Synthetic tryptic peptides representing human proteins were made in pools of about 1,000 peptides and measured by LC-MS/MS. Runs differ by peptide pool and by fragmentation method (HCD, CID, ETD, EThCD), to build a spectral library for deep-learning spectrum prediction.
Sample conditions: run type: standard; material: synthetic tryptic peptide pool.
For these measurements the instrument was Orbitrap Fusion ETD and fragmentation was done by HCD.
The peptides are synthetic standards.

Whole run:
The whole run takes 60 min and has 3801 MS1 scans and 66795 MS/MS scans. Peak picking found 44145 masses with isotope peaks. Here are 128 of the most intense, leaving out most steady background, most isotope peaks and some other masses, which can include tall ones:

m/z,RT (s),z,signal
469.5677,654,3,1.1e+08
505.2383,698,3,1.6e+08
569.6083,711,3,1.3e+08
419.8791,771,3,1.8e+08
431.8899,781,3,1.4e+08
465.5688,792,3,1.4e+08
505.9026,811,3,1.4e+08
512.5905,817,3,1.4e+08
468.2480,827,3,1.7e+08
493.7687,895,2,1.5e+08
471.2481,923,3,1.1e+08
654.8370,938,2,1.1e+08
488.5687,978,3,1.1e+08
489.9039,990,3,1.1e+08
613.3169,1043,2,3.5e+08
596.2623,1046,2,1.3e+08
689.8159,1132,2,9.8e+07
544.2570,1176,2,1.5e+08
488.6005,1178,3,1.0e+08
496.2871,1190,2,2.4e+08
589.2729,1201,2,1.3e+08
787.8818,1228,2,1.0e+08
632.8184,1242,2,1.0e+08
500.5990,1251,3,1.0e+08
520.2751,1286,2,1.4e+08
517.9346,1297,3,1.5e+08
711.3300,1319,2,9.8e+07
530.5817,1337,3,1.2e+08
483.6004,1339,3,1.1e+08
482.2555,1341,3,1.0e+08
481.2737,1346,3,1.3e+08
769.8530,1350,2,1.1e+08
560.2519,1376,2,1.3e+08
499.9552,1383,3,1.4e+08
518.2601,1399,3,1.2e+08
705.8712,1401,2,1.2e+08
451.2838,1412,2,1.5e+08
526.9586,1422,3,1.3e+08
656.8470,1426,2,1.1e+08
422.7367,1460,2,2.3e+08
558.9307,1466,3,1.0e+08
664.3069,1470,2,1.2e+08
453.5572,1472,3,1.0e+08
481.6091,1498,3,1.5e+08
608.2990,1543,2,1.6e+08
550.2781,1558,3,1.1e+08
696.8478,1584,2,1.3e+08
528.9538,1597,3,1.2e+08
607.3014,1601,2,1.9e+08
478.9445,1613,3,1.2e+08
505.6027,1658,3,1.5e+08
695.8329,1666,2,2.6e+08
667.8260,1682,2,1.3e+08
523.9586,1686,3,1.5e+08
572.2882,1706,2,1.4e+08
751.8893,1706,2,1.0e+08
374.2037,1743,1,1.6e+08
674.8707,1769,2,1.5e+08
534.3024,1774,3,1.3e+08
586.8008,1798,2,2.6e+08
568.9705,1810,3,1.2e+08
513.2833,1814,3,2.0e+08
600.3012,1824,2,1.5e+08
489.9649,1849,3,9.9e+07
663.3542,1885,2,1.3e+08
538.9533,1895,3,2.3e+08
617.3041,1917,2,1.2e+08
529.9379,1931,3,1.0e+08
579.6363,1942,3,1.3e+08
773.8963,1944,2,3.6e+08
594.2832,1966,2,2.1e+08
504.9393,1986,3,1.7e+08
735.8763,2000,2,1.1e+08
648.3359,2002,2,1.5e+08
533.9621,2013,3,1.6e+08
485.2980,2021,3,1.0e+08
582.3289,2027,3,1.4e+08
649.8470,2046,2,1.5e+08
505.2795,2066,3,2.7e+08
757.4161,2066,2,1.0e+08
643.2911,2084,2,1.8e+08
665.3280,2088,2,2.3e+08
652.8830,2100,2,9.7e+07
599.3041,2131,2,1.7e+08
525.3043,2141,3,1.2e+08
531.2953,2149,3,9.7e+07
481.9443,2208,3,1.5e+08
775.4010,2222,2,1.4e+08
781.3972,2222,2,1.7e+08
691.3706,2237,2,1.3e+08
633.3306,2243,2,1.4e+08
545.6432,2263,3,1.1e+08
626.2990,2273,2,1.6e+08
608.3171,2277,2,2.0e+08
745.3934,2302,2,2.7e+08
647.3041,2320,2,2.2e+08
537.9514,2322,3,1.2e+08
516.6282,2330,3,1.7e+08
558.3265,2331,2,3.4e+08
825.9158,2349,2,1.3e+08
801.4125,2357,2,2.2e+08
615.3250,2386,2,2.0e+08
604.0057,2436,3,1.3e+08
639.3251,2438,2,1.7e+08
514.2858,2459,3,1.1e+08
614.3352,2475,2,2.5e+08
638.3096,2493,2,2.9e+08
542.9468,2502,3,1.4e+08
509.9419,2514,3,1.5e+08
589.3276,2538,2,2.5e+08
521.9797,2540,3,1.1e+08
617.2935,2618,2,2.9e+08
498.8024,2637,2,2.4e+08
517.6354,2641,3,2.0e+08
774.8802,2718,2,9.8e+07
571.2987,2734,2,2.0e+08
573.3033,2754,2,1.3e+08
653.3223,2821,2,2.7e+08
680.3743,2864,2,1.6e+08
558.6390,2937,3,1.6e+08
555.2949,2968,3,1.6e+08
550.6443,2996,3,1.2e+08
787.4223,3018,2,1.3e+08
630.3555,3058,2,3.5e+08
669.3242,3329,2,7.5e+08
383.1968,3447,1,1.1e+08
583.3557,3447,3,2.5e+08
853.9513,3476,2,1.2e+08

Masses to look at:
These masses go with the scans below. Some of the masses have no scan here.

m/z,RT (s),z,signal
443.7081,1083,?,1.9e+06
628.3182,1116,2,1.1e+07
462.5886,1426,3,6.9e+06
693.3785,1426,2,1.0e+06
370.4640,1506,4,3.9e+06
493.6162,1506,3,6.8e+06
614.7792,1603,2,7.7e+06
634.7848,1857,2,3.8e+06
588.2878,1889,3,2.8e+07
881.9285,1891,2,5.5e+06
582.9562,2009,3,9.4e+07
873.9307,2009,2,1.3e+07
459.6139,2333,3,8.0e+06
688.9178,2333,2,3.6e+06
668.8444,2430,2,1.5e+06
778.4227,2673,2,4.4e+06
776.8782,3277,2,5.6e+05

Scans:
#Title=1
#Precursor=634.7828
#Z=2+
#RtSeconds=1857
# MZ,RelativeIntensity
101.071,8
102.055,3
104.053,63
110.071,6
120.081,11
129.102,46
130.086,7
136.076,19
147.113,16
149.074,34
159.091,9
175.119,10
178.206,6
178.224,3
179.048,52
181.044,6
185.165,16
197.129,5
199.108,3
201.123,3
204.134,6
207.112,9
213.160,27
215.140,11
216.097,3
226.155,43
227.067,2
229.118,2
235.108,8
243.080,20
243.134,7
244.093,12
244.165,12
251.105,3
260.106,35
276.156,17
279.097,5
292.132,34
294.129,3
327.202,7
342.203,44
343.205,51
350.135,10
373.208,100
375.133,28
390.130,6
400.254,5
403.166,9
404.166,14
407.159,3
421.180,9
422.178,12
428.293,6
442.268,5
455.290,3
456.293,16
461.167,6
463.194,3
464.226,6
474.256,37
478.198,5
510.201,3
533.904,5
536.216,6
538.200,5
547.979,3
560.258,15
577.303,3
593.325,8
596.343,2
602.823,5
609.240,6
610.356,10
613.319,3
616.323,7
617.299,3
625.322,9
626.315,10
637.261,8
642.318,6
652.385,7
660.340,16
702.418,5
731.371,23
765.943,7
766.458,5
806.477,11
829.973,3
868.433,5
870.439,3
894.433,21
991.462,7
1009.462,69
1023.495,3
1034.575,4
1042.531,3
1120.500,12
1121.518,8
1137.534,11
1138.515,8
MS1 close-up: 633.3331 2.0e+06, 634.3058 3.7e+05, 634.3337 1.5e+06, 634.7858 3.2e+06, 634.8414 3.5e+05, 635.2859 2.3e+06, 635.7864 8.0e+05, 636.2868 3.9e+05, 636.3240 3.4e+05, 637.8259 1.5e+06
Explained peaks: Q immonium at 101.071, E immonium at 102.055, M immonium at 104.053, Y immonium at 136.076, W immonium at 159.091, b(2)-NH3 at 243.080, b(2) at 260.106, y(2) at 276.156, internal TPK at 327.202, internal DYA at 350.135, y(3) at 373.208, b(3) at 375.133, internal QDY at 407.159, y(4) at 474.256, internal QDYA at 478.198, a(4) at 510.201, internal DYAW at 536.216, b(4) at 538.200, y(9)-H2O 2+ at 560.258, b(5) at 609.240, y(5)-H2O at 642.318, y(5) at 660.340, y(6) at 731.371, y(7) at 894.433, y(8)-H2O at 991.462, y(8) at 1009.462, y(9)-NH3 at 1120.500, b(9) at 1121.518, y(9) at 1137.534
Assignment: MQDYAWTPKE
Conf.: 0.99

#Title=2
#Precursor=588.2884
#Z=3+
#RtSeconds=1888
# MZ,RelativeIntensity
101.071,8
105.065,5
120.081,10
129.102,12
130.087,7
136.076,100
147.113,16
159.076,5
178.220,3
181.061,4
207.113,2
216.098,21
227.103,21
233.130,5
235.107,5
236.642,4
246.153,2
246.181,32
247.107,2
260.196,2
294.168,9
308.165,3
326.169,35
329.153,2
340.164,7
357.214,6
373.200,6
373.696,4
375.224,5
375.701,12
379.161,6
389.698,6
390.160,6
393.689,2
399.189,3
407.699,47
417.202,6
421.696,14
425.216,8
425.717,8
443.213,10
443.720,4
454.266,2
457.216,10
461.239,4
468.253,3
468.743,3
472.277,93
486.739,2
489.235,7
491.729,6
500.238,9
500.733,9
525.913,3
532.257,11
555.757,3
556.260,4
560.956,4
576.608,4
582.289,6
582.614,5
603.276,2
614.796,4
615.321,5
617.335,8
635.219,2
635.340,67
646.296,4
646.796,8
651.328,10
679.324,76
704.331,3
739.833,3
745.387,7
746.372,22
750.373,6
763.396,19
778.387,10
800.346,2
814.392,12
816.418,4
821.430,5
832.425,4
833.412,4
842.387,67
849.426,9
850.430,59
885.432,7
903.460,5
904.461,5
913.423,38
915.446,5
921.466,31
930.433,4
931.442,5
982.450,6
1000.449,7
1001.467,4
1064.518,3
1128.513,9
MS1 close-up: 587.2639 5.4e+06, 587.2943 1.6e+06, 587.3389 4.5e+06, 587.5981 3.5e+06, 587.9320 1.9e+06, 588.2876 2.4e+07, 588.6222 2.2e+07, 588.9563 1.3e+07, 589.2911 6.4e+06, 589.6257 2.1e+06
Explained peaks: Q immonium at 101.071, F immonium at 120.081, y(1)-H2O at 129.102, y(1)-NH3 at 130.087, Y immonium at 136.076, y(1) at 147.113, internal AS at 159.076, internal YA-CO at 207.113, internal SQ at 216.098, internal PE at 227.103, a(2) at 233.130, internal YA at 235.107, y(4) 2+ at 236.642, y(2) at 246.181, internal PEV-H2O at 308.165, internal PEV at 326.169, b(5) 2+ at 340.164, y(3)-H2O at 357.214, y(6)-H2O 2+ at 373.200, y(6)-H2O 2+ M+1 at 373.696, y(3) at 375.224, internal SQY at 379.161, internal YPE at 390.160, y(7)-NH3 2+ at 417.202, b(6) 2+ at 421.696, y(7) 2+ at 425.717, y(4)-H2O at 454.266, b(7) 2+ at 457.216, y(8) 2+ at 461.239, b(4)-CH4SO at 468.253, y(4) at 472.277, internal YPEV at 489.235, b(8)-H2O 2+ at 491.729, b(8) 2+ at 500.733, b(4) at 532.257, b(9)-H2O 2+ at 555.757, b(9)-H2O 2+ M+1 at 556.260, prec-H2O 3+ at 582.289, prec-NH3 3+ at 582.614, b(5)-CH4SO at 615.321, y(5)-H2O at 617.335, y(5) at 635.340, b(10) 2+ at 646.296, a(5) at 651.328, b(5) at 679.324, y(6)-H2O at 745.387, y(6)-NH3 at 746.372, y(6) at 763.396, b(6)-CH4SO at 778.387, a(6) at 814.392, y(7)-H2O at 832.425, b(6) at 842.387, b(7)-CH4SO at 849.426, y(7) at 850.430, a(7) at 885.432, y(8)-H2O at 903.460, y(8)-H2O M+1 at 904.461, b(7) at 913.423, y(8) at 921.466, b(8)-H2O at 982.450, b(8) at 1000.449, b(8) M+1 at 1001.467, b(9)-CH4SO at 1064.518, b(9) at 1128.513
Assignment: M(+15.99)LRDFYASQYPEVK
Conf.: 0.99

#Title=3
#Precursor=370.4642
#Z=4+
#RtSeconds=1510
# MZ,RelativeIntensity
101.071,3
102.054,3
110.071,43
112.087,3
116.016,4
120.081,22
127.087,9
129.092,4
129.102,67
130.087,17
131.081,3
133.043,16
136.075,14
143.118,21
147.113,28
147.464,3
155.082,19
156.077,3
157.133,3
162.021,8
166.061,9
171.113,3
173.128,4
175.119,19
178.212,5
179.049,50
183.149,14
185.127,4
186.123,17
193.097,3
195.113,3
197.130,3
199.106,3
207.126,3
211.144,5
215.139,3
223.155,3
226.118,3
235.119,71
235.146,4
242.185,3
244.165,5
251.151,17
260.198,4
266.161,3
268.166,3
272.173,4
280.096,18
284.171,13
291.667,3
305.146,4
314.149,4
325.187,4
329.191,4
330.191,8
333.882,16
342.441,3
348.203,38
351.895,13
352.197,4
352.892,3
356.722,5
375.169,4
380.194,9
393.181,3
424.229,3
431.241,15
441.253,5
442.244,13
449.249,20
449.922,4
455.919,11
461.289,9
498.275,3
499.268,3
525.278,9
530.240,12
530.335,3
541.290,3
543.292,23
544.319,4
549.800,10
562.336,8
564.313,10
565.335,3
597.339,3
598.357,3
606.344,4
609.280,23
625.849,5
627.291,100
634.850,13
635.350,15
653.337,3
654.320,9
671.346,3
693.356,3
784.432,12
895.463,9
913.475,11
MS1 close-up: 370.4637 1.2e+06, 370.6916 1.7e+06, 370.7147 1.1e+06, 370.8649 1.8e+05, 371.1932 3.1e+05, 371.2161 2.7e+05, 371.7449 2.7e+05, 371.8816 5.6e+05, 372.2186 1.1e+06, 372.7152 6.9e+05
Explained peaks: Q immonium at 101.071, E immonium at 102.054, H immonium at 110.071, y(1)-H2O at 129.102, y(1)-NH3 at 130.087, y(1) at 147.113, a(2) at 183.149, b(2) at 211.144, y(2)-H2O at 266.161, b(3) at 268.166, y(2) at 284.171, internal PGLG at 325.187, b(7) 2+ at 348.203, y(4)-H2O at 424.229, y(4) at 442.244, y(13) 3+ at 455.919, y(5)-H2O at 525.278, y(10)-NH3 2+ at 541.290, y(5) at 543.292, y(10) 2+ at 549.800, y(11)-H2O 2+ at 597.339, y(11) 2+ at 606.344, y(12)-H2O 2+ at 625.849, y(12) 2+ at 634.850, y(12) 2+ M+1 at 635.350, y(6)-H2O at 653.337, y(6)-NH3 at 654.320, y(6) at 671.346, y(7) at 784.432, y(8)-H2O at 895.463, y(8) at 913.475
Assignment: IPGLGKELQTGTHK
Conf.: 0.99

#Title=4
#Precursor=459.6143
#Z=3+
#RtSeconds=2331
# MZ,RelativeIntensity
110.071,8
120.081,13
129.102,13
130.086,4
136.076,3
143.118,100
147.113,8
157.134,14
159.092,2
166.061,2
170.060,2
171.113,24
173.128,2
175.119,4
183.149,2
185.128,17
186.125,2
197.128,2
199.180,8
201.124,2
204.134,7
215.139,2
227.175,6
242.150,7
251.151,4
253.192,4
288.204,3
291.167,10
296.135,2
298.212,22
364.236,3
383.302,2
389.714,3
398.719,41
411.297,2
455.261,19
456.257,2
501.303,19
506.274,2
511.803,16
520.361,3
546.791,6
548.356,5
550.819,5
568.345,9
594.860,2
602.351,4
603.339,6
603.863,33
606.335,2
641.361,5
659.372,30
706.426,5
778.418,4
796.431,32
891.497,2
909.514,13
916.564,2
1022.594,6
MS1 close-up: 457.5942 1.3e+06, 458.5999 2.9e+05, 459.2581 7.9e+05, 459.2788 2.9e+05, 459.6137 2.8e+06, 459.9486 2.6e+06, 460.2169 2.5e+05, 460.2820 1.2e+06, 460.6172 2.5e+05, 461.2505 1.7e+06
Explained peaks: H immonium at 110.071, y(1)-H2O at 129.102, y(1)-NH3 at 130.086, a(2) at 143.118, y(1) at 147.113, internal IA-CO at 157.134, b(2) at 171.113, internal LS-CO at 173.128, internal IA at 185.128, y(2)-H2O at 186.125, internal II-CO at 199.180, internal LS at 201.124, y(2) at 204.134, internal II at 227.175, b(3) at 242.150, internal IH at 251.151, y(3) at 291.167, internal HGT at 296.135, internal IAI at 298.212, internal IIH at 364.236, y(8)-H2O 2+ at 389.714, y(8) 2+ at 398.719, internal IAII at 411.297, y(9) 2+ at 455.261, y(5) at 501.303, y(10) 2+ at 511.803, y(11) 2+ at 568.345, y(12)-H2O 2+ at 594.860, y(6) at 602.351, y(12) 2+ at 603.863, y(7)-H2O at 641.361, y(7) at 659.372, y(8)-H2O at 778.418, y(8) at 796.431, y(9)-H2O at 891.497, y(9) at 909.514, y(10) at 1022.594
Assignment: GIAIIIHGTPLSGK
Conf.: 0.99

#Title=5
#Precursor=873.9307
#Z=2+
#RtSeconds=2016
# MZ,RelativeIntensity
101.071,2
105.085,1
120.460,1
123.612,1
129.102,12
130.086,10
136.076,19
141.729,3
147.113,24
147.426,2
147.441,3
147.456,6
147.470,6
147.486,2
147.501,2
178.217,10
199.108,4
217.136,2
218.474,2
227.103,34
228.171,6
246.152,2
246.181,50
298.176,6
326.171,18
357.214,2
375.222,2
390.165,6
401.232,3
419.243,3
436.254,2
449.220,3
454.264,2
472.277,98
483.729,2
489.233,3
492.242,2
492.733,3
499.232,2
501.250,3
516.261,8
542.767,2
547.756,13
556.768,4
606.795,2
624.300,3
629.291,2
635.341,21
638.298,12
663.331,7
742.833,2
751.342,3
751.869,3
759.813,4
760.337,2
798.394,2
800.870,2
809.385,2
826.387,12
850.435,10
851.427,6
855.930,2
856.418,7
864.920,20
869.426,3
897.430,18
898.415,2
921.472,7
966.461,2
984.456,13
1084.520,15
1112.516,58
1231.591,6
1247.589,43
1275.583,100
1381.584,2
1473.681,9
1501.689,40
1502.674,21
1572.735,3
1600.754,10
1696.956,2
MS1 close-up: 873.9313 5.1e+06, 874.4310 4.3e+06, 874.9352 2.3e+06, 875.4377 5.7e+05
Against scan 2, this peptide measures about 16.00 Da lighter. Shared peaks include that scan's y(1), y(2), y(3), y(4), y(5), y(7) and y(8). Shifted by that mass, divided by the ion's charge: that scan's b(4) to 516.261, b(5) to 663.331, b(6) to 826.387, b(7) to 897.430, b(7) 2+ to 449.220.
Explained peaks: Q immonium at 101.071, y(1)-H2O at 129.102, y(1)-NH3 at 130.086, Y immonium at 136.076, y(1) at 147.113, internal PE-CO at 199.108, a(2) at 217.136, internal PE at 227.103, y(2)-H2O at 228.171, y(2) at 246.181, internal PEV at 326.171, y(3)-H2O at 357.214, y(3) at 375.222, internal YPE at 390.165, b(3) at 401.232, b(7) 2+ at 449.220, y(4)-H2O at 454.264, y(4) at 472.277, b(8)-H2O 2+ at 483.729, internal YPEV at 489.233, b(8) 2+ at 492.733, b(4)-NH3 at 499.232, b(4) at 516.261, y(9) 2+ at 542.767, b(9)-H2O 2+ at 547.756, b(9) 2+ at 556.768, b(10)-H2O 2+ at 629.291, y(5) at 635.341, b(10) 2+ at 638.298, b(5) at 663.331, b(12)-NH3 2+ at 742.833, b(12) 2+ at 751.342, y(12) 2+ at 751.869, a(6) at 798.394, b(13) 2+ at 800.870, b(6) at 826.387, y(7) at 850.435, y(7) M+1 at 851.427, prec-H2O 2+ at 864.920, a(7) at 869.426, b(7) at 897.430, y(8) at 921.472, b(8)-H2O at 966.461, b(8) at 984.456, y(9) at 1084.520, b(9) at 1112.516, y(10) at 1231.591, a(10) at 1247.589, b(10) at 1275.583, a(12) at 1473.681, b(12) at 1501.689, b(12) M+1 at 1502.674, a(13) at 1572.735, b(13) at 1600.754
Assignment: MLRDFYASQYPEVK
Conf.: 0.99

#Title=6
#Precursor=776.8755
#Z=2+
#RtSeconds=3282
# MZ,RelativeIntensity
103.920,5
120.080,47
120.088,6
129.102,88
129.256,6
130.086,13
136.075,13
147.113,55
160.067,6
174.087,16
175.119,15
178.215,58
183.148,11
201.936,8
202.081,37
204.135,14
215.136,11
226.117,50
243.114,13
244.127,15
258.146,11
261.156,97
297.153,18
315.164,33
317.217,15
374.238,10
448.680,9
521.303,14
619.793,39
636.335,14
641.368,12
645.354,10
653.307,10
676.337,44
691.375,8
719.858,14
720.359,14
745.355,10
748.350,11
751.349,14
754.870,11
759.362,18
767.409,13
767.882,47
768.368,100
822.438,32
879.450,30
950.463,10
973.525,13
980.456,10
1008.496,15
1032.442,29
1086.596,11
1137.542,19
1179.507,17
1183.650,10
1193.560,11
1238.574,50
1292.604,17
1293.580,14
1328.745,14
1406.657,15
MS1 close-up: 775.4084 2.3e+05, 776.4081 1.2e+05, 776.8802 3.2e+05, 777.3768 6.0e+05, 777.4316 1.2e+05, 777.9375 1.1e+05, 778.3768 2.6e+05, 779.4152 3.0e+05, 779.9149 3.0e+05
Explained peaks: F immonium at 120.080, y(1)-H2O at 129.102, y(1)-NH3 at 130.086, y(1) at 147.113, a(2) at 174.087, b(2) at 202.081, internal LT at 215.136, y(2)-NH3 at 244.127, internal EK at 258.146, y(2) at 261.156, b(3)-H2O at 297.153, b(3) at 315.164, y(3) at 374.238, y(4) at 521.303, y(10) 2+ at 619.793, y(5) at 636.335, y(11) 2+ at 676.337, y(12) 2+ at 719.858, y(12) 2+ M+1 at 720.359, y(6) at 751.349, prec-H2O 2+ at 767.882, prec-NH3 2+ at 768.368, y(7) at 879.450, y(8) at 1008.496, b(9) at 1032.442, y(9) at 1137.542, b(10) at 1179.507, y(10) at 1238.574, b(11) at 1292.604, b(12) at 1406.657
Assignment: NSLTEEKDDFINK
Conf.: 0.99

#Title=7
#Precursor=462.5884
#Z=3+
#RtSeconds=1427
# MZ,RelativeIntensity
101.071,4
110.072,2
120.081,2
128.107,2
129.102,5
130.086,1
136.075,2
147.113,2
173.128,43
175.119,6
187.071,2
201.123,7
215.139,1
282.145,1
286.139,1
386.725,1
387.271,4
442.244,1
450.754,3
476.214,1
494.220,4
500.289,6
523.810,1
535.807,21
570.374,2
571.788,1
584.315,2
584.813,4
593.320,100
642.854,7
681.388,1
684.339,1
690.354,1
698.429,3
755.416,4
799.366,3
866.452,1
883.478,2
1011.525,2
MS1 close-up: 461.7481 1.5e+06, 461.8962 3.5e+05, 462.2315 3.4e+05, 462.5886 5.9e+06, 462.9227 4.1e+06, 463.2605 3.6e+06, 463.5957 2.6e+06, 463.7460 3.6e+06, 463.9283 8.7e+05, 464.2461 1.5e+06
Explained peaks: Q immonium at 101.071, a(2) at 173.128, y(1) at 175.119, internal DA at 187.071, b(2) at 201.123, internal VDA at 286.139, y(7) 2+ at 386.725, y(3) at 387.271, y(8)-NH3 2+ at 442.244, y(8) 2+ at 450.754, y(9) 2+ at 500.289, y(10) 2+ at 535.807, y(11)-H2O 2+ at 584.315, y(11) 2+ at 593.320, y(12) 2+ at 642.854, y(7)-NH3 at 755.416, b(9)-H2O at 866.452, y(8)-NH3 at 883.478
Assignment: TVDAVQGGRDVLR
Conf.: 0.99

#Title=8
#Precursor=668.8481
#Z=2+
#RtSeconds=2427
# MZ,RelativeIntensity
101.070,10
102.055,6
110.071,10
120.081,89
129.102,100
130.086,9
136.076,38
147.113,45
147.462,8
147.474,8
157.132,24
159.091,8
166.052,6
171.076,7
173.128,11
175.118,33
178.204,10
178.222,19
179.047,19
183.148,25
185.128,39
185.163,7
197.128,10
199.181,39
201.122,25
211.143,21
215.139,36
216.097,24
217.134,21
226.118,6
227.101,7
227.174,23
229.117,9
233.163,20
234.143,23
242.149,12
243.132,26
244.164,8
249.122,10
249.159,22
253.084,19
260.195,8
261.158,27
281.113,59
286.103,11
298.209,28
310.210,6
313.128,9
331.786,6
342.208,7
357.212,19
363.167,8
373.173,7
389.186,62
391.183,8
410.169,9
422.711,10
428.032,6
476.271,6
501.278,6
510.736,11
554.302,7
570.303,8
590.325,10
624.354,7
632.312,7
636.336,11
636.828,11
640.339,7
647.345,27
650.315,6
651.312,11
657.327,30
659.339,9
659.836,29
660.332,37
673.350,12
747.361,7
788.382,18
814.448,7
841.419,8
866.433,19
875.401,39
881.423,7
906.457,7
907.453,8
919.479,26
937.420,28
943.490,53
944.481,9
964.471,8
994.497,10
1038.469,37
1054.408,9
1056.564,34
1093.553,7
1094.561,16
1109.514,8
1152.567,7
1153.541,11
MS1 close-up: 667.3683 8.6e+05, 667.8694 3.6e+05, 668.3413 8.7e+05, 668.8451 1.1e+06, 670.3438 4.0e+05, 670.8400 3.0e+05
Explained peaks: none made
Assignment: no peptide assigned

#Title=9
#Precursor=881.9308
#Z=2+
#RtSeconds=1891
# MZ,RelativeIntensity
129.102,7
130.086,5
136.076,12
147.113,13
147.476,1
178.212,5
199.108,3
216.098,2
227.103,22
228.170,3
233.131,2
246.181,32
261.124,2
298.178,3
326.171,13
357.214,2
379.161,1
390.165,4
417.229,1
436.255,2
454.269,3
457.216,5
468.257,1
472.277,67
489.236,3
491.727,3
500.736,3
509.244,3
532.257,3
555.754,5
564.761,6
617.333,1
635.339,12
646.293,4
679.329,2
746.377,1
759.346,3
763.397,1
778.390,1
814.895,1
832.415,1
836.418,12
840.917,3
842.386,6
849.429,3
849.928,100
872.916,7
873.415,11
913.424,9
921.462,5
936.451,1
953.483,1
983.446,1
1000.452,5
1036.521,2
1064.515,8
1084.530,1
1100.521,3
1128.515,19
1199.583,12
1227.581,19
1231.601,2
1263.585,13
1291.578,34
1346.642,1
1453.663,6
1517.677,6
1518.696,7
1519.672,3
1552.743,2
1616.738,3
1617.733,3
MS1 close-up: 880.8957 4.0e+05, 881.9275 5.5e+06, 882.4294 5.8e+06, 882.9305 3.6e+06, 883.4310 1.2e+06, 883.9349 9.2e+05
Same neutral mass as scan 2, in a different charge state and at about the same time. Recurring here: that scan's b(9), b(10) 2+, y(1), y(2), y(4), y(5), y(6) and y(8).
Explained peaks: y(1)-H2O at 129.102, y(1)-NH3 at 130.086, Y immonium at 136.076, y(1) at 147.113, internal PE-CO at 199.108, internal SQ at 216.098, internal PE at 227.103, y(2)-H2O at 228.170, a(2) at 233.131, y(2) at 246.181, b(2) at 261.124, internal PEV at 326.171, y(3)-H2O at 357.214, internal SQY at 379.161, internal YPE at 390.165, b(3) at 417.229, y(4)-H2O at 454.269, b(7) 2+ at 457.216, b(4)-CH4SO at 468.257, y(4) at 472.277, internal YPEV at 489.236, b(8)-H2O 2+ at 491.727, b(8) 2+ at 500.736, b(4) at 532.257, b(9)-H2O 2+ at 555.754, b(9) 2+ at 564.761, y(5)-H2O at 617.333, y(5) at 635.339, b(10) 2+ at 646.293, b(5) at 679.329, y(6)-NH3 at 746.377, b(12) 2+ at 759.346, y(6) at 763.397, b(6)-CH4SO at 778.390, y(7)-H2O at 832.415, b(6) at 842.386, b(7)-CH4SO at 849.429, prec-CH4SO 2+ at 849.928, prec-H2O 2+ at 872.916, prec-NH3 2+ at 873.415, b(7) at 913.424, y(8) at 921.462, b(8)-CH4SO at 936.451, b(8) at 1000.452, b(9)-CH4SO at 1064.515, y(9) at 1084.530, a(9) at 1100.521, b(9) at 1128.515, b(10)-CH4SO at 1227.581, y(10) at 1231.601, a(10) at 1263.585, b(10) at 1291.578, y(11) at 1346.642, b(12)-CH4SO at 1453.663, b(12) at 1517.677, b(12) M+1 at 1518.696, b(13)-CH4SO at 1552.743, b(13) at 1616.738, b(13) M+1 at 1617.733
Assignment: M(+15.99)LRDFYASQYPEVK
Conf.: 0.99

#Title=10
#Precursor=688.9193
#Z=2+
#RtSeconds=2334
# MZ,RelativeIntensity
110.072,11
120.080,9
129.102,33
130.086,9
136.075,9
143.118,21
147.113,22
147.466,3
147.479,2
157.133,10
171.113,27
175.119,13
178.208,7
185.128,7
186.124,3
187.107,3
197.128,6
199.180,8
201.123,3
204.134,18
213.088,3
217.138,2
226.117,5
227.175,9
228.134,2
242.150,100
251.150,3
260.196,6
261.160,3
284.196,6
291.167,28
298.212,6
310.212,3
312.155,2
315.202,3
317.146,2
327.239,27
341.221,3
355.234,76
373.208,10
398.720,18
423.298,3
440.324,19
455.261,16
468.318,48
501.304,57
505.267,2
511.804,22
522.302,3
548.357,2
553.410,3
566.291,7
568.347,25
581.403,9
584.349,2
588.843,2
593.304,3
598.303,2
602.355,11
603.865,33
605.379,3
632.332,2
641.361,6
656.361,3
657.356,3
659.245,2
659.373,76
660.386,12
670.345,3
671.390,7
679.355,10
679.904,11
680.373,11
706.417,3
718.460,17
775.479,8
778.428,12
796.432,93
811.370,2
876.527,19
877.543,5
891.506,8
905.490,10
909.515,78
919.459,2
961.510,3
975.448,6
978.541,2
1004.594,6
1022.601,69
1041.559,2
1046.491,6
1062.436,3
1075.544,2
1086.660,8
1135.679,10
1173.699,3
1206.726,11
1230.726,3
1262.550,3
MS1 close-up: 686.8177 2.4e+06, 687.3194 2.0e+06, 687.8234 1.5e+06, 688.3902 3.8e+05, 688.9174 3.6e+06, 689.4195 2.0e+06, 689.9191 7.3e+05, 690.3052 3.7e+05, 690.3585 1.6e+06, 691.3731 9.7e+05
The same neutral mass as scan 4, in a different charge state and at about the same time. The peaks in common include that scan's y(8), y(8) 2+, y(9), y(9) 2+, y(10), y(10) 2+, y(11) 2+ and y(12) 2+.
Explained peaks: H immonium at 110.072, y(1)-H2O at 129.102, y(1)-NH3 at 130.086, a(2) at 143.118, y(1) at 147.113, internal IA-CO at 157.133, b(2) at 171.113, internal IA at 185.128, y(2)-H2O at 186.124, y(2)-NH3 at 187.107, internal II-CO at 199.180, internal LS at 201.123, y(2) at 204.134, internal II at 227.175, b(3) at 242.150, internal IH at 251.150, y(3) at 291.167, internal IAI at 298.212, a(4) at 327.239, b(4) at 355.234, y(8) 2+ at 398.720, a(5) at 440.324, y(9) 2+ at 455.261, b(5) at 468.318, y(5) at 501.304, y(10) 2+ at 511.804, a(6) at 553.410, y(11) 2+ at 568.347, b(6) at 581.403, y(6) at 602.355, y(12) 2+ at 603.865, y(7)-H2O at 641.361, y(7) at 659.373, y(7) M+1 at 660.386, b(7) at 718.460, b(8) at 775.479, y(8)-H2O at 778.428, y(8) at 796.432, b(9) at 876.527, b(9) M+1 at 877.543, y(9)-H2O at 891.506, y(9) at 909.515, y(10)-H2O at 1004.594, y(10) at 1022.601, b(11) at 1086.660, y(11) at 1135.679, b(12) at 1173.699, y(12) at 1206.726, b(13) at 1230.726
Assignment: GIAIIIHGTPLSGK
Conf.: 0.99

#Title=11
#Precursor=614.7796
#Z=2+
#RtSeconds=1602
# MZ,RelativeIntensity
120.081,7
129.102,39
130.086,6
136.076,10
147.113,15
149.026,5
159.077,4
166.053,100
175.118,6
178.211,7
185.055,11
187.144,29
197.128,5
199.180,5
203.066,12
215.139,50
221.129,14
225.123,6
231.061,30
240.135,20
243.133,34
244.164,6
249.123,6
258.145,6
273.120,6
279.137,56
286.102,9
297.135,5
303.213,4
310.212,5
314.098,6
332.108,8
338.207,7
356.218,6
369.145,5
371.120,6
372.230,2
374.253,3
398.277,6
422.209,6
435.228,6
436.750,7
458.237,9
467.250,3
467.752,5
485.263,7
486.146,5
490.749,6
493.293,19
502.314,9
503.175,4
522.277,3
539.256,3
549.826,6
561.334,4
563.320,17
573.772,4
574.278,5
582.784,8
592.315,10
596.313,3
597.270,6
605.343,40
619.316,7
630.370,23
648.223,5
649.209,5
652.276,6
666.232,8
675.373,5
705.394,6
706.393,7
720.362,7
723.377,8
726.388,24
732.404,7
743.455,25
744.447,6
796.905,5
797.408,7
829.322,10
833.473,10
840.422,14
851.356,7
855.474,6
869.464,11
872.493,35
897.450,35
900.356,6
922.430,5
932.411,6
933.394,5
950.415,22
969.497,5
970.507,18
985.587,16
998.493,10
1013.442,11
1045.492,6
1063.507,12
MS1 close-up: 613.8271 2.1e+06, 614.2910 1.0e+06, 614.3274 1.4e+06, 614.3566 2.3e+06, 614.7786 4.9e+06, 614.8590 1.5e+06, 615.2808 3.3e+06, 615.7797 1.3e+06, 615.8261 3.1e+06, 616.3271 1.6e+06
Explained peaks: Y immonium at 136.076, y(1) at 166.053, a(2) at 203.066, y(2)-CH4SO at 215.139, b(2) at 231.061, internal TGN at 273.120, y(2) at 279.137, b(3)-H2O at 314.098, b(3) at 332.108, b(4)-H2O at 371.120, internal KGVL at 398.277, y(4) at 435.228, b(5)-NH3 at 486.146, y(9)-H2O 2+ at 490.749, b(5) at 503.175, y(5) at 563.320, prec-CH4SO 2+ at 582.784, b(6)-H2O at 648.223, b(6)-NH3 at 649.209, b(6) at 666.232, y(6) at 726.388, y(7) at 840.422, b(8) at 851.356, y(8) at 897.450, a(9) at 922.430, b(9)-H2O at 932.411, b(9)-NH3 at 933.394, b(9) at 950.415, y(9) at 998.493, b(10)-H2O at 1045.492, b(10) at 1063.507
Assignment: DDTGNYKGVLM(+15.99)
Conf.: 0.99

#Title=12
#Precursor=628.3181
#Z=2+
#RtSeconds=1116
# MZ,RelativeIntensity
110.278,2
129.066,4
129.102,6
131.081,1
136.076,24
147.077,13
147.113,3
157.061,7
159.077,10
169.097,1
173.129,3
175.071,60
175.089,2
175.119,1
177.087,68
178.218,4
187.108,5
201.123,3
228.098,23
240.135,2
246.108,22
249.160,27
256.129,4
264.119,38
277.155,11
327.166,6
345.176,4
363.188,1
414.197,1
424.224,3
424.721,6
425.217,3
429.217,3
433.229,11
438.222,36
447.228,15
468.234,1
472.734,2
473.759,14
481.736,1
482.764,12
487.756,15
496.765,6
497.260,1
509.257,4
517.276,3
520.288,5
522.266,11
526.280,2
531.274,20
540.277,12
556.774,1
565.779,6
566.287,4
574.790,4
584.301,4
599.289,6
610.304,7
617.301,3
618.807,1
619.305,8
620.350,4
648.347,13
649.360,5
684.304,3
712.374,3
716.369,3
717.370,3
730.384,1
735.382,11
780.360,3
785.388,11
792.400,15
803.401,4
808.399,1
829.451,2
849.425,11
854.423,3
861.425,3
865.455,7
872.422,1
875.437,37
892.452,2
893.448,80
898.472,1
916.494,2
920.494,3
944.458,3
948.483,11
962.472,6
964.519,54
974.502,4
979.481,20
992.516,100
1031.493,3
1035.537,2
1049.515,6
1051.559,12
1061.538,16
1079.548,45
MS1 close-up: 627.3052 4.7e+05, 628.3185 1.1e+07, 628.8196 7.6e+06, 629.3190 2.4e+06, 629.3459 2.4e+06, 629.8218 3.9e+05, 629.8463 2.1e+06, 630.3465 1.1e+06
Explained peaks: internal GA at 129.066, Y immonium at 136.076, internal SS-CO at 147.077, internal SS-H2O at 157.061, y(2)-H2O at 159.077, internal VS-H2O at 169.097, internal LS-CO at 173.129, internal SS at 175.071, y(2) at 177.087, internal VS at 187.108, internal LS at 201.123, y(3)-H2O at 246.108, a(2) at 249.160, y(3) at 264.119, b(2) at 277.155, y(4)-H2O at 345.176, y(4) at 363.188, b(9)-H2O 2+ at 438.222, b(9) 2+ at 447.228, b(10)-H2O 2+ at 487.756, b(10) 2+ at 496.765, b(10) 2+ M+1 at 497.260, b(4) at 520.288, b(11)-H2O 2+ at 531.274, b(11) 2+ at 540.277, b(12)-H2O 2+ at 574.790, a(6) at 620.350, b(6) at 648.347, b(6) M+1 at 649.360, b(7)-H2O at 717.370, b(7) at 735.382, b(8) at 792.400, a(9) at 865.455, b(9)-H2O at 875.437, y(10) at 892.452, b(9) at 893.448, a(10) at 964.519, b(10)-H2O at 974.502, y(11) at 979.481, b(10) at 992.516, a(11) at 1051.559, b(11)-H2O at 1061.538, b(11) at 1079.548
Assignment: YLSRGASGTVSSA
Conf.: 0.99

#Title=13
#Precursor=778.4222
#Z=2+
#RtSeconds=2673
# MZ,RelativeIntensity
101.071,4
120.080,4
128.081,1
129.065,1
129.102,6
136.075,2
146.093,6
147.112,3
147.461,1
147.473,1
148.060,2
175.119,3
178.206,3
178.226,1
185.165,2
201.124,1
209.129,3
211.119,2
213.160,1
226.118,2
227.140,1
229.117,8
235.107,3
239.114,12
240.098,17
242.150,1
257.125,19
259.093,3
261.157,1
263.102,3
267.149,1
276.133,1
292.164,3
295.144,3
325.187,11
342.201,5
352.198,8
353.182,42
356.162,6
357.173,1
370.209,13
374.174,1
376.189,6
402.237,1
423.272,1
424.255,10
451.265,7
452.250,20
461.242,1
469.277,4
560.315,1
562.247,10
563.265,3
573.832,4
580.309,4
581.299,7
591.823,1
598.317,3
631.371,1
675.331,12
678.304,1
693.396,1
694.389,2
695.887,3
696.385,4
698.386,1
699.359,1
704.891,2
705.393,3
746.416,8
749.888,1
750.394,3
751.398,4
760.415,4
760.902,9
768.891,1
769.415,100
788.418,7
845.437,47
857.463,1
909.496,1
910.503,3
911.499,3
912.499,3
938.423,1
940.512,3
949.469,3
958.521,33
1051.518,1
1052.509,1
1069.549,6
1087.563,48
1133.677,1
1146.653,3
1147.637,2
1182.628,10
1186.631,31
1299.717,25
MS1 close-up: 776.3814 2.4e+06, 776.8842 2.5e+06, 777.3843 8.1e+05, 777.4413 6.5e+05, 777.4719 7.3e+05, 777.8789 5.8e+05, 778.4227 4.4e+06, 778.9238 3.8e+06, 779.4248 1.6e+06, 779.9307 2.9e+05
Explained peaks: a(1) at 101.071, y(1) at 148.060, internal LV-CO at 185.165, internal VE-CO at 201.124, internal LV at 213.160, internal VE at 229.117, b(2)-H2O at 239.114, b(2)-NH3 at 240.098, internal QL at 242.150, b(2) at 257.125, y(2)-H2O at 259.093, internal LVE at 342.201, b(3)-H2O at 352.198, b(3)-NH3 at 353.182, b(3) at 370.209, b(4)-H2O at 451.265, b(4)-NH3 at 452.250, b(4) at 469.277, y(4) at 562.247, b(5)-H2O at 580.309, b(5) at 598.317, b(11)-H2O 2+ at 631.371, y(5) at 675.331, b(6)-H2O at 693.396, b(12)-H2O 2+ at 695.887, b(12)-NH3 2+ at 696.385, b(12) 2+ at 704.891, b(12) 2+ M+1 at 705.393, b(7)-NH3 at 751.398, prec-H2O 2+ at 769.415, y(6) at 788.418, y(7) at 845.437, y(8)-H2O at 940.512, y(8) at 958.521, y(9)-H2O at 1069.549, y(9) at 1087.563, b(10)-NH3 at 1133.677, y(10) at 1186.631, y(11) at 1299.717
Assignment: QQLVELGLLREEE
Conf.: 0.99

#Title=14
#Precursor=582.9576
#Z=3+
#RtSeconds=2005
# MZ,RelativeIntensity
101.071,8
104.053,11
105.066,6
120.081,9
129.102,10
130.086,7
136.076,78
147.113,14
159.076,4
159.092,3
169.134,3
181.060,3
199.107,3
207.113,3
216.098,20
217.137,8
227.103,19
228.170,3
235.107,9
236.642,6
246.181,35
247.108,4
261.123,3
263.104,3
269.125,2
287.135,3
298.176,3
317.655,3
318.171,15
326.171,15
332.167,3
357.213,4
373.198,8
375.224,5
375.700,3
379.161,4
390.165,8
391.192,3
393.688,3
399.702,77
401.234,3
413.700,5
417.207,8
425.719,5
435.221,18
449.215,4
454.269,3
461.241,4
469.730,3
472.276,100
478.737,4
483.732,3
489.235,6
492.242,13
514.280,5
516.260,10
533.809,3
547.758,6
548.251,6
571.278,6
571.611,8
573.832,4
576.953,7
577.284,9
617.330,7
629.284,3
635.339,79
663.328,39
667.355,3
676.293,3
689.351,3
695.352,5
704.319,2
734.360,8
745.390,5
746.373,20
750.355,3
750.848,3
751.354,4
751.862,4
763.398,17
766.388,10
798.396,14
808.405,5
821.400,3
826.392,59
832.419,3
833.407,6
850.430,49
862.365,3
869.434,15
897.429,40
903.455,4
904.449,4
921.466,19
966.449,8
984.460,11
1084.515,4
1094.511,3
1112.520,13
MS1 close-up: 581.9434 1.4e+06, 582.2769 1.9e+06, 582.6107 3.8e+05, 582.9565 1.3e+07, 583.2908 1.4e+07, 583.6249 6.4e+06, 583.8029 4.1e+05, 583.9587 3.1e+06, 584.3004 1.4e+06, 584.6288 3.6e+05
The same neutral mass as scan 5, in a different charge state and at about the same time. Shared peaks include scan 5's y(1), y(2), y(3), y(4), y(5), y(7), y(8) and y(12) 2+.
Explained peaks: Q immonium at 101.071, M immonium at 104.053, F immonium at 120.081, y(1)-H2O at 129.102, y(1)-NH3 at 130.086, Y immonium at 136.076, y(1) at 147.113, internal AS at 159.076, internal PE-CO at 199.107, internal YA-CO at 207.113, internal SQ at 216.098, a(2) at 217.137, internal PE at 227.103, y(2)-H2O at 228.170, internal YA at 235.107, y(4) 2+ at 236.642, y(2) at 246.181, internal YP at 261.123, internal DF at 263.104, internal ASQ-H2O at 269.125, internal ASQ at 287.135, y(5) 2+ at 318.171, internal PEV at 326.171, b(5) 2+ at 332.167, y(3)-H2O at 357.213, y(6)-H2O 2+ at 373.198, y(3) at 375.224, internal SQY at 379.161, internal YPE at 390.165, b(3) at 401.234, b(6) 2+ at 413.700, y(7)-NH3 2+ at 417.207, y(7) 2+ at 425.719, b(7) 2+ at 449.215, y(4)-H2O at 454.269, y(8) 2+ at 461.241, y(4) at 472.276, b(8)-H2O 2+ at 483.732, internal YPEV at 489.235, b(4) at 516.260, b(9)-H2O 2+ at 547.758, b(9)-NH3 2+ at 548.251, prec-H2O 3+ at 576.953, prec-NH3 3+ at 577.284, y(5)-H2O at 617.330, b(10)-H2O 2+ at 629.284, y(5) at 635.339, b(5) at 663.328, y(6)-H2O at 745.390, y(6)-NH3 at 746.373, y(12) 2+ at 751.862, y(6) at 763.398, a(6) at 798.396, y(13) 2+ at 808.405, b(6) at 826.392, y(7)-H2O at 832.419, y(7)-NH3 at 833.407, y(7) at 850.430, a(7) at 869.434, b(7) at 897.429, y(8)-H2O at 903.455, y(8)-NH3 at 904.449, y(8) at 921.466, b(8)-H2O at 966.449, b(8) at 984.460, a(9) at 1084.515, b(9)-H2O at 1094.511, b(9) at 1112.520
Assignment: MLRDFYASQYPEVK
Conf.: 0.99

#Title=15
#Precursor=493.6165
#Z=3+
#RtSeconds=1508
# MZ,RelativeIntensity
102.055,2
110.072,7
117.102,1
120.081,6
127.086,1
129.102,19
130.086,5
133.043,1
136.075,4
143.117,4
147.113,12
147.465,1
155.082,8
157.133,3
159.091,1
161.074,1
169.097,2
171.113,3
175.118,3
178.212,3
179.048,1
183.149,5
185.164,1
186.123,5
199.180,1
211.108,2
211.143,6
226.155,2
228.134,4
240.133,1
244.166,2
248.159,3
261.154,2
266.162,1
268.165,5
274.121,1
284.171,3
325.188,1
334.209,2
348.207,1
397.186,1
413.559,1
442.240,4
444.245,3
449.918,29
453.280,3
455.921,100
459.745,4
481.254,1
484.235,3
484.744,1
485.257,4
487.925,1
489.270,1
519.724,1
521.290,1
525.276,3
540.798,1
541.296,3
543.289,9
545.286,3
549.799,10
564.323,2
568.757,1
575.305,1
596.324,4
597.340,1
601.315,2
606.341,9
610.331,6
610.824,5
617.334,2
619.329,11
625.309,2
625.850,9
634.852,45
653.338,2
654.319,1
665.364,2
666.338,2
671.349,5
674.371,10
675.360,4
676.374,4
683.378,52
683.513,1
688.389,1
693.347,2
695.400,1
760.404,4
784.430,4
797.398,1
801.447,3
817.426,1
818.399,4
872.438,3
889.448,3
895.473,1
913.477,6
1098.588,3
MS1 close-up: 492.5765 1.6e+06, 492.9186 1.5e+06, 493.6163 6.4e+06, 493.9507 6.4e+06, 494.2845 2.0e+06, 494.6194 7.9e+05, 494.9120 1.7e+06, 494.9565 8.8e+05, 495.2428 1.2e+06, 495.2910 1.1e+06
Same neutral mass as scan 3, in a different charge state and at about the same time. The peaks in common include scan 3's y(5), y(6), y(7), y(8), y(10) 2+, y(11) 2+, y(12) 2+ and y(13) 3+.
Explained peaks: E immonium at 102.055, H immonium at 110.072, internal PG-CO at 127.086, y(1)-H2O at 129.102, y(1)-NH3 at 130.086, internal GL-CO at 143.117, y(1) at 147.113, internal PG at 155.082, internal GL at 171.113, a(2) at 183.149, internal GK at 186.123, b(2) at 211.143, internal GLG at 228.134, y(2)-H2O at 266.162, b(3) at 268.165, y(2) at 284.171, internal PGLG at 325.188, b(7) 2+ at 348.207, internal TGTH at 397.186, y(4) at 442.240, internal PGLGK at 453.280, y(13) 3+ at 455.921, y(9) 2+ at 521.290, y(5)-H2O at 525.276, y(10)-H2O 2+ at 540.798, y(5) at 543.289, y(10) 2+ at 549.799, y(11)-H2O 2+ at 597.340, y(11) 2+ at 606.341, y(12)-H2O 2+ at 625.850, y(12) 2+ at 634.852, y(6)-H2O at 653.338, y(6)-NH3 at 654.319, y(6) at 671.349, y(13)-H2O 2+ at 674.371, y(13) 2+ at 683.378, b(7) at 695.400, y(7) at 784.430, y(8)-H2O at 895.473, y(8) at 913.477, y(10) at 1098.588
Assignment: IPGLGKELQTGTHK
Conf.: 0.99

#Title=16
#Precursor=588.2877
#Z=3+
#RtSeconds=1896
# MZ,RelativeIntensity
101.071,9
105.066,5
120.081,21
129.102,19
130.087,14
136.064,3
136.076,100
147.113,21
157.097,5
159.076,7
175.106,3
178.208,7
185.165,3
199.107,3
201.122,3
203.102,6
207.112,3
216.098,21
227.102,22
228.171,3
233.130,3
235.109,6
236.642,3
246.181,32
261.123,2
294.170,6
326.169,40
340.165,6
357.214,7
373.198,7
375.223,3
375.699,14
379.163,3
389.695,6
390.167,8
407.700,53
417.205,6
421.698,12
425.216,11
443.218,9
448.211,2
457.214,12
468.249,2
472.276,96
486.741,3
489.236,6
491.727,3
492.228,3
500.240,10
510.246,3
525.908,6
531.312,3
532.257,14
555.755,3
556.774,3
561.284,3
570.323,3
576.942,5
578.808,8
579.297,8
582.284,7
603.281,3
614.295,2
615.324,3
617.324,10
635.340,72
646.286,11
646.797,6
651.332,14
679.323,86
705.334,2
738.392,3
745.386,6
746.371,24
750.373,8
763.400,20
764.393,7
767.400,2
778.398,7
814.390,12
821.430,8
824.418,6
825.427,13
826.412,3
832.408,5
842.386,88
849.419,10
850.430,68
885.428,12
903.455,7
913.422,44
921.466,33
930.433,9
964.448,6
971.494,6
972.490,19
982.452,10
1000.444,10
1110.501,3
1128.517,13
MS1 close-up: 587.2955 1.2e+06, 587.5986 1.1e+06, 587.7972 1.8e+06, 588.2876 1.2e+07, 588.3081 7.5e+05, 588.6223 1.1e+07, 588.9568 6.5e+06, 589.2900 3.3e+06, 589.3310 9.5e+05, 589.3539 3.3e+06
The same precursor as scan 2 and at about the same time. Recurring here: that scan's y(2), y(3), y(4), y(4) 2+, y(5), y(6), y(7) and y(8).
Explained peaks: Q immonium at 101.071, F immonium at 120.081, y(1)-H2O at 129.102, y(1)-NH3 at 130.087, Y immonium at 136.076, y(1) at 147.113, internal AS at 159.076, internal PE-CO at 199.107, internal YA-CO at 207.112, internal SQ at 216.098, internal PE at 227.102, y(2)-H2O at 228.171, a(2) at 233.130, internal YA at 235.109, y(4) 2+ at 236.642, y(2) at 246.181, internal YP at 261.123, internal PEV at 326.169, b(5) 2+ at 340.165, y(3)-H2O at 357.214, y(6)-H2O 2+ at 373.198, y(3) at 375.223, internal SQY at 379.163, internal YPE at 390.167, y(7)-NH3 2+ at 417.205, b(6) 2+ at 421.698, b(7)-H2O 2+ at 448.211, b(7) 2+ at 457.214, b(4)-CH4SO at 468.249, y(4) at 472.276, internal YPEV at 489.236, b(8)-H2O 2+ at 491.727, b(8)-H2O 2+ M+1 at 492.228, b(4) at 532.257, b(9)-H2O 2+ at 555.755, prec-H2O 3+ at 582.284, b(5)-CH4SO at 615.324, y(5)-H2O at 617.324, y(5) at 635.340, b(10) 2+ at 646.286, b(10) 2+ M+1 at 646.797, a(5) at 651.332, b(5) at 679.323, y(6)-H2O at 745.386, y(6)-NH3 at 746.371, y(6) at 763.400, y(6) M+1 at 764.393, b(6)-CH4SO at 778.398, a(6) at 814.390, b(6) at 842.386, b(7)-CH4SO at 849.419, y(7) at 850.430, a(7) at 885.428, y(8)-H2O at 903.455, b(7) at 913.422, y(8) at 921.466, b(8)-H2O at 982.452, b(9)-H2O at 1110.501, b(9) at 1128.517
Assignment: M(+15.99)LRDFYASQYPEVK
Conf.: 0.99

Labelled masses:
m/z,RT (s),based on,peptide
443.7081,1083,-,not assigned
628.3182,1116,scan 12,YLSRGASGTVSSA
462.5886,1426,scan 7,TVDAVQGGRDVLR
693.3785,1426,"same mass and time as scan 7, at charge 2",TVDAVQGGRDVLR
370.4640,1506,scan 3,IPGLGKELQTGTHK
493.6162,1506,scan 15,IPGLGKELQTGTHK
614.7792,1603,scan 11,DDTGNYKGVLM(+15.99)
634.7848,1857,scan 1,MQDYAWTPKE
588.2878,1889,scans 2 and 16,M(+15.99)LRDFYASQYPEVK
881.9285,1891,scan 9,M(+15.99)LRDFYASQYPEVK
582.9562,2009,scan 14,MLRDFYASQYPEVK
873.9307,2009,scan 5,MLRDFYASQYPEVK
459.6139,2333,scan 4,GIAIIIHGTPLSGK
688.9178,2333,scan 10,GIAIIIHGTPLSGK
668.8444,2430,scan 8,not assigned
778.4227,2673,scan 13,QQLVELGLLREEE
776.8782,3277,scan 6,NSLTEEKDDFINK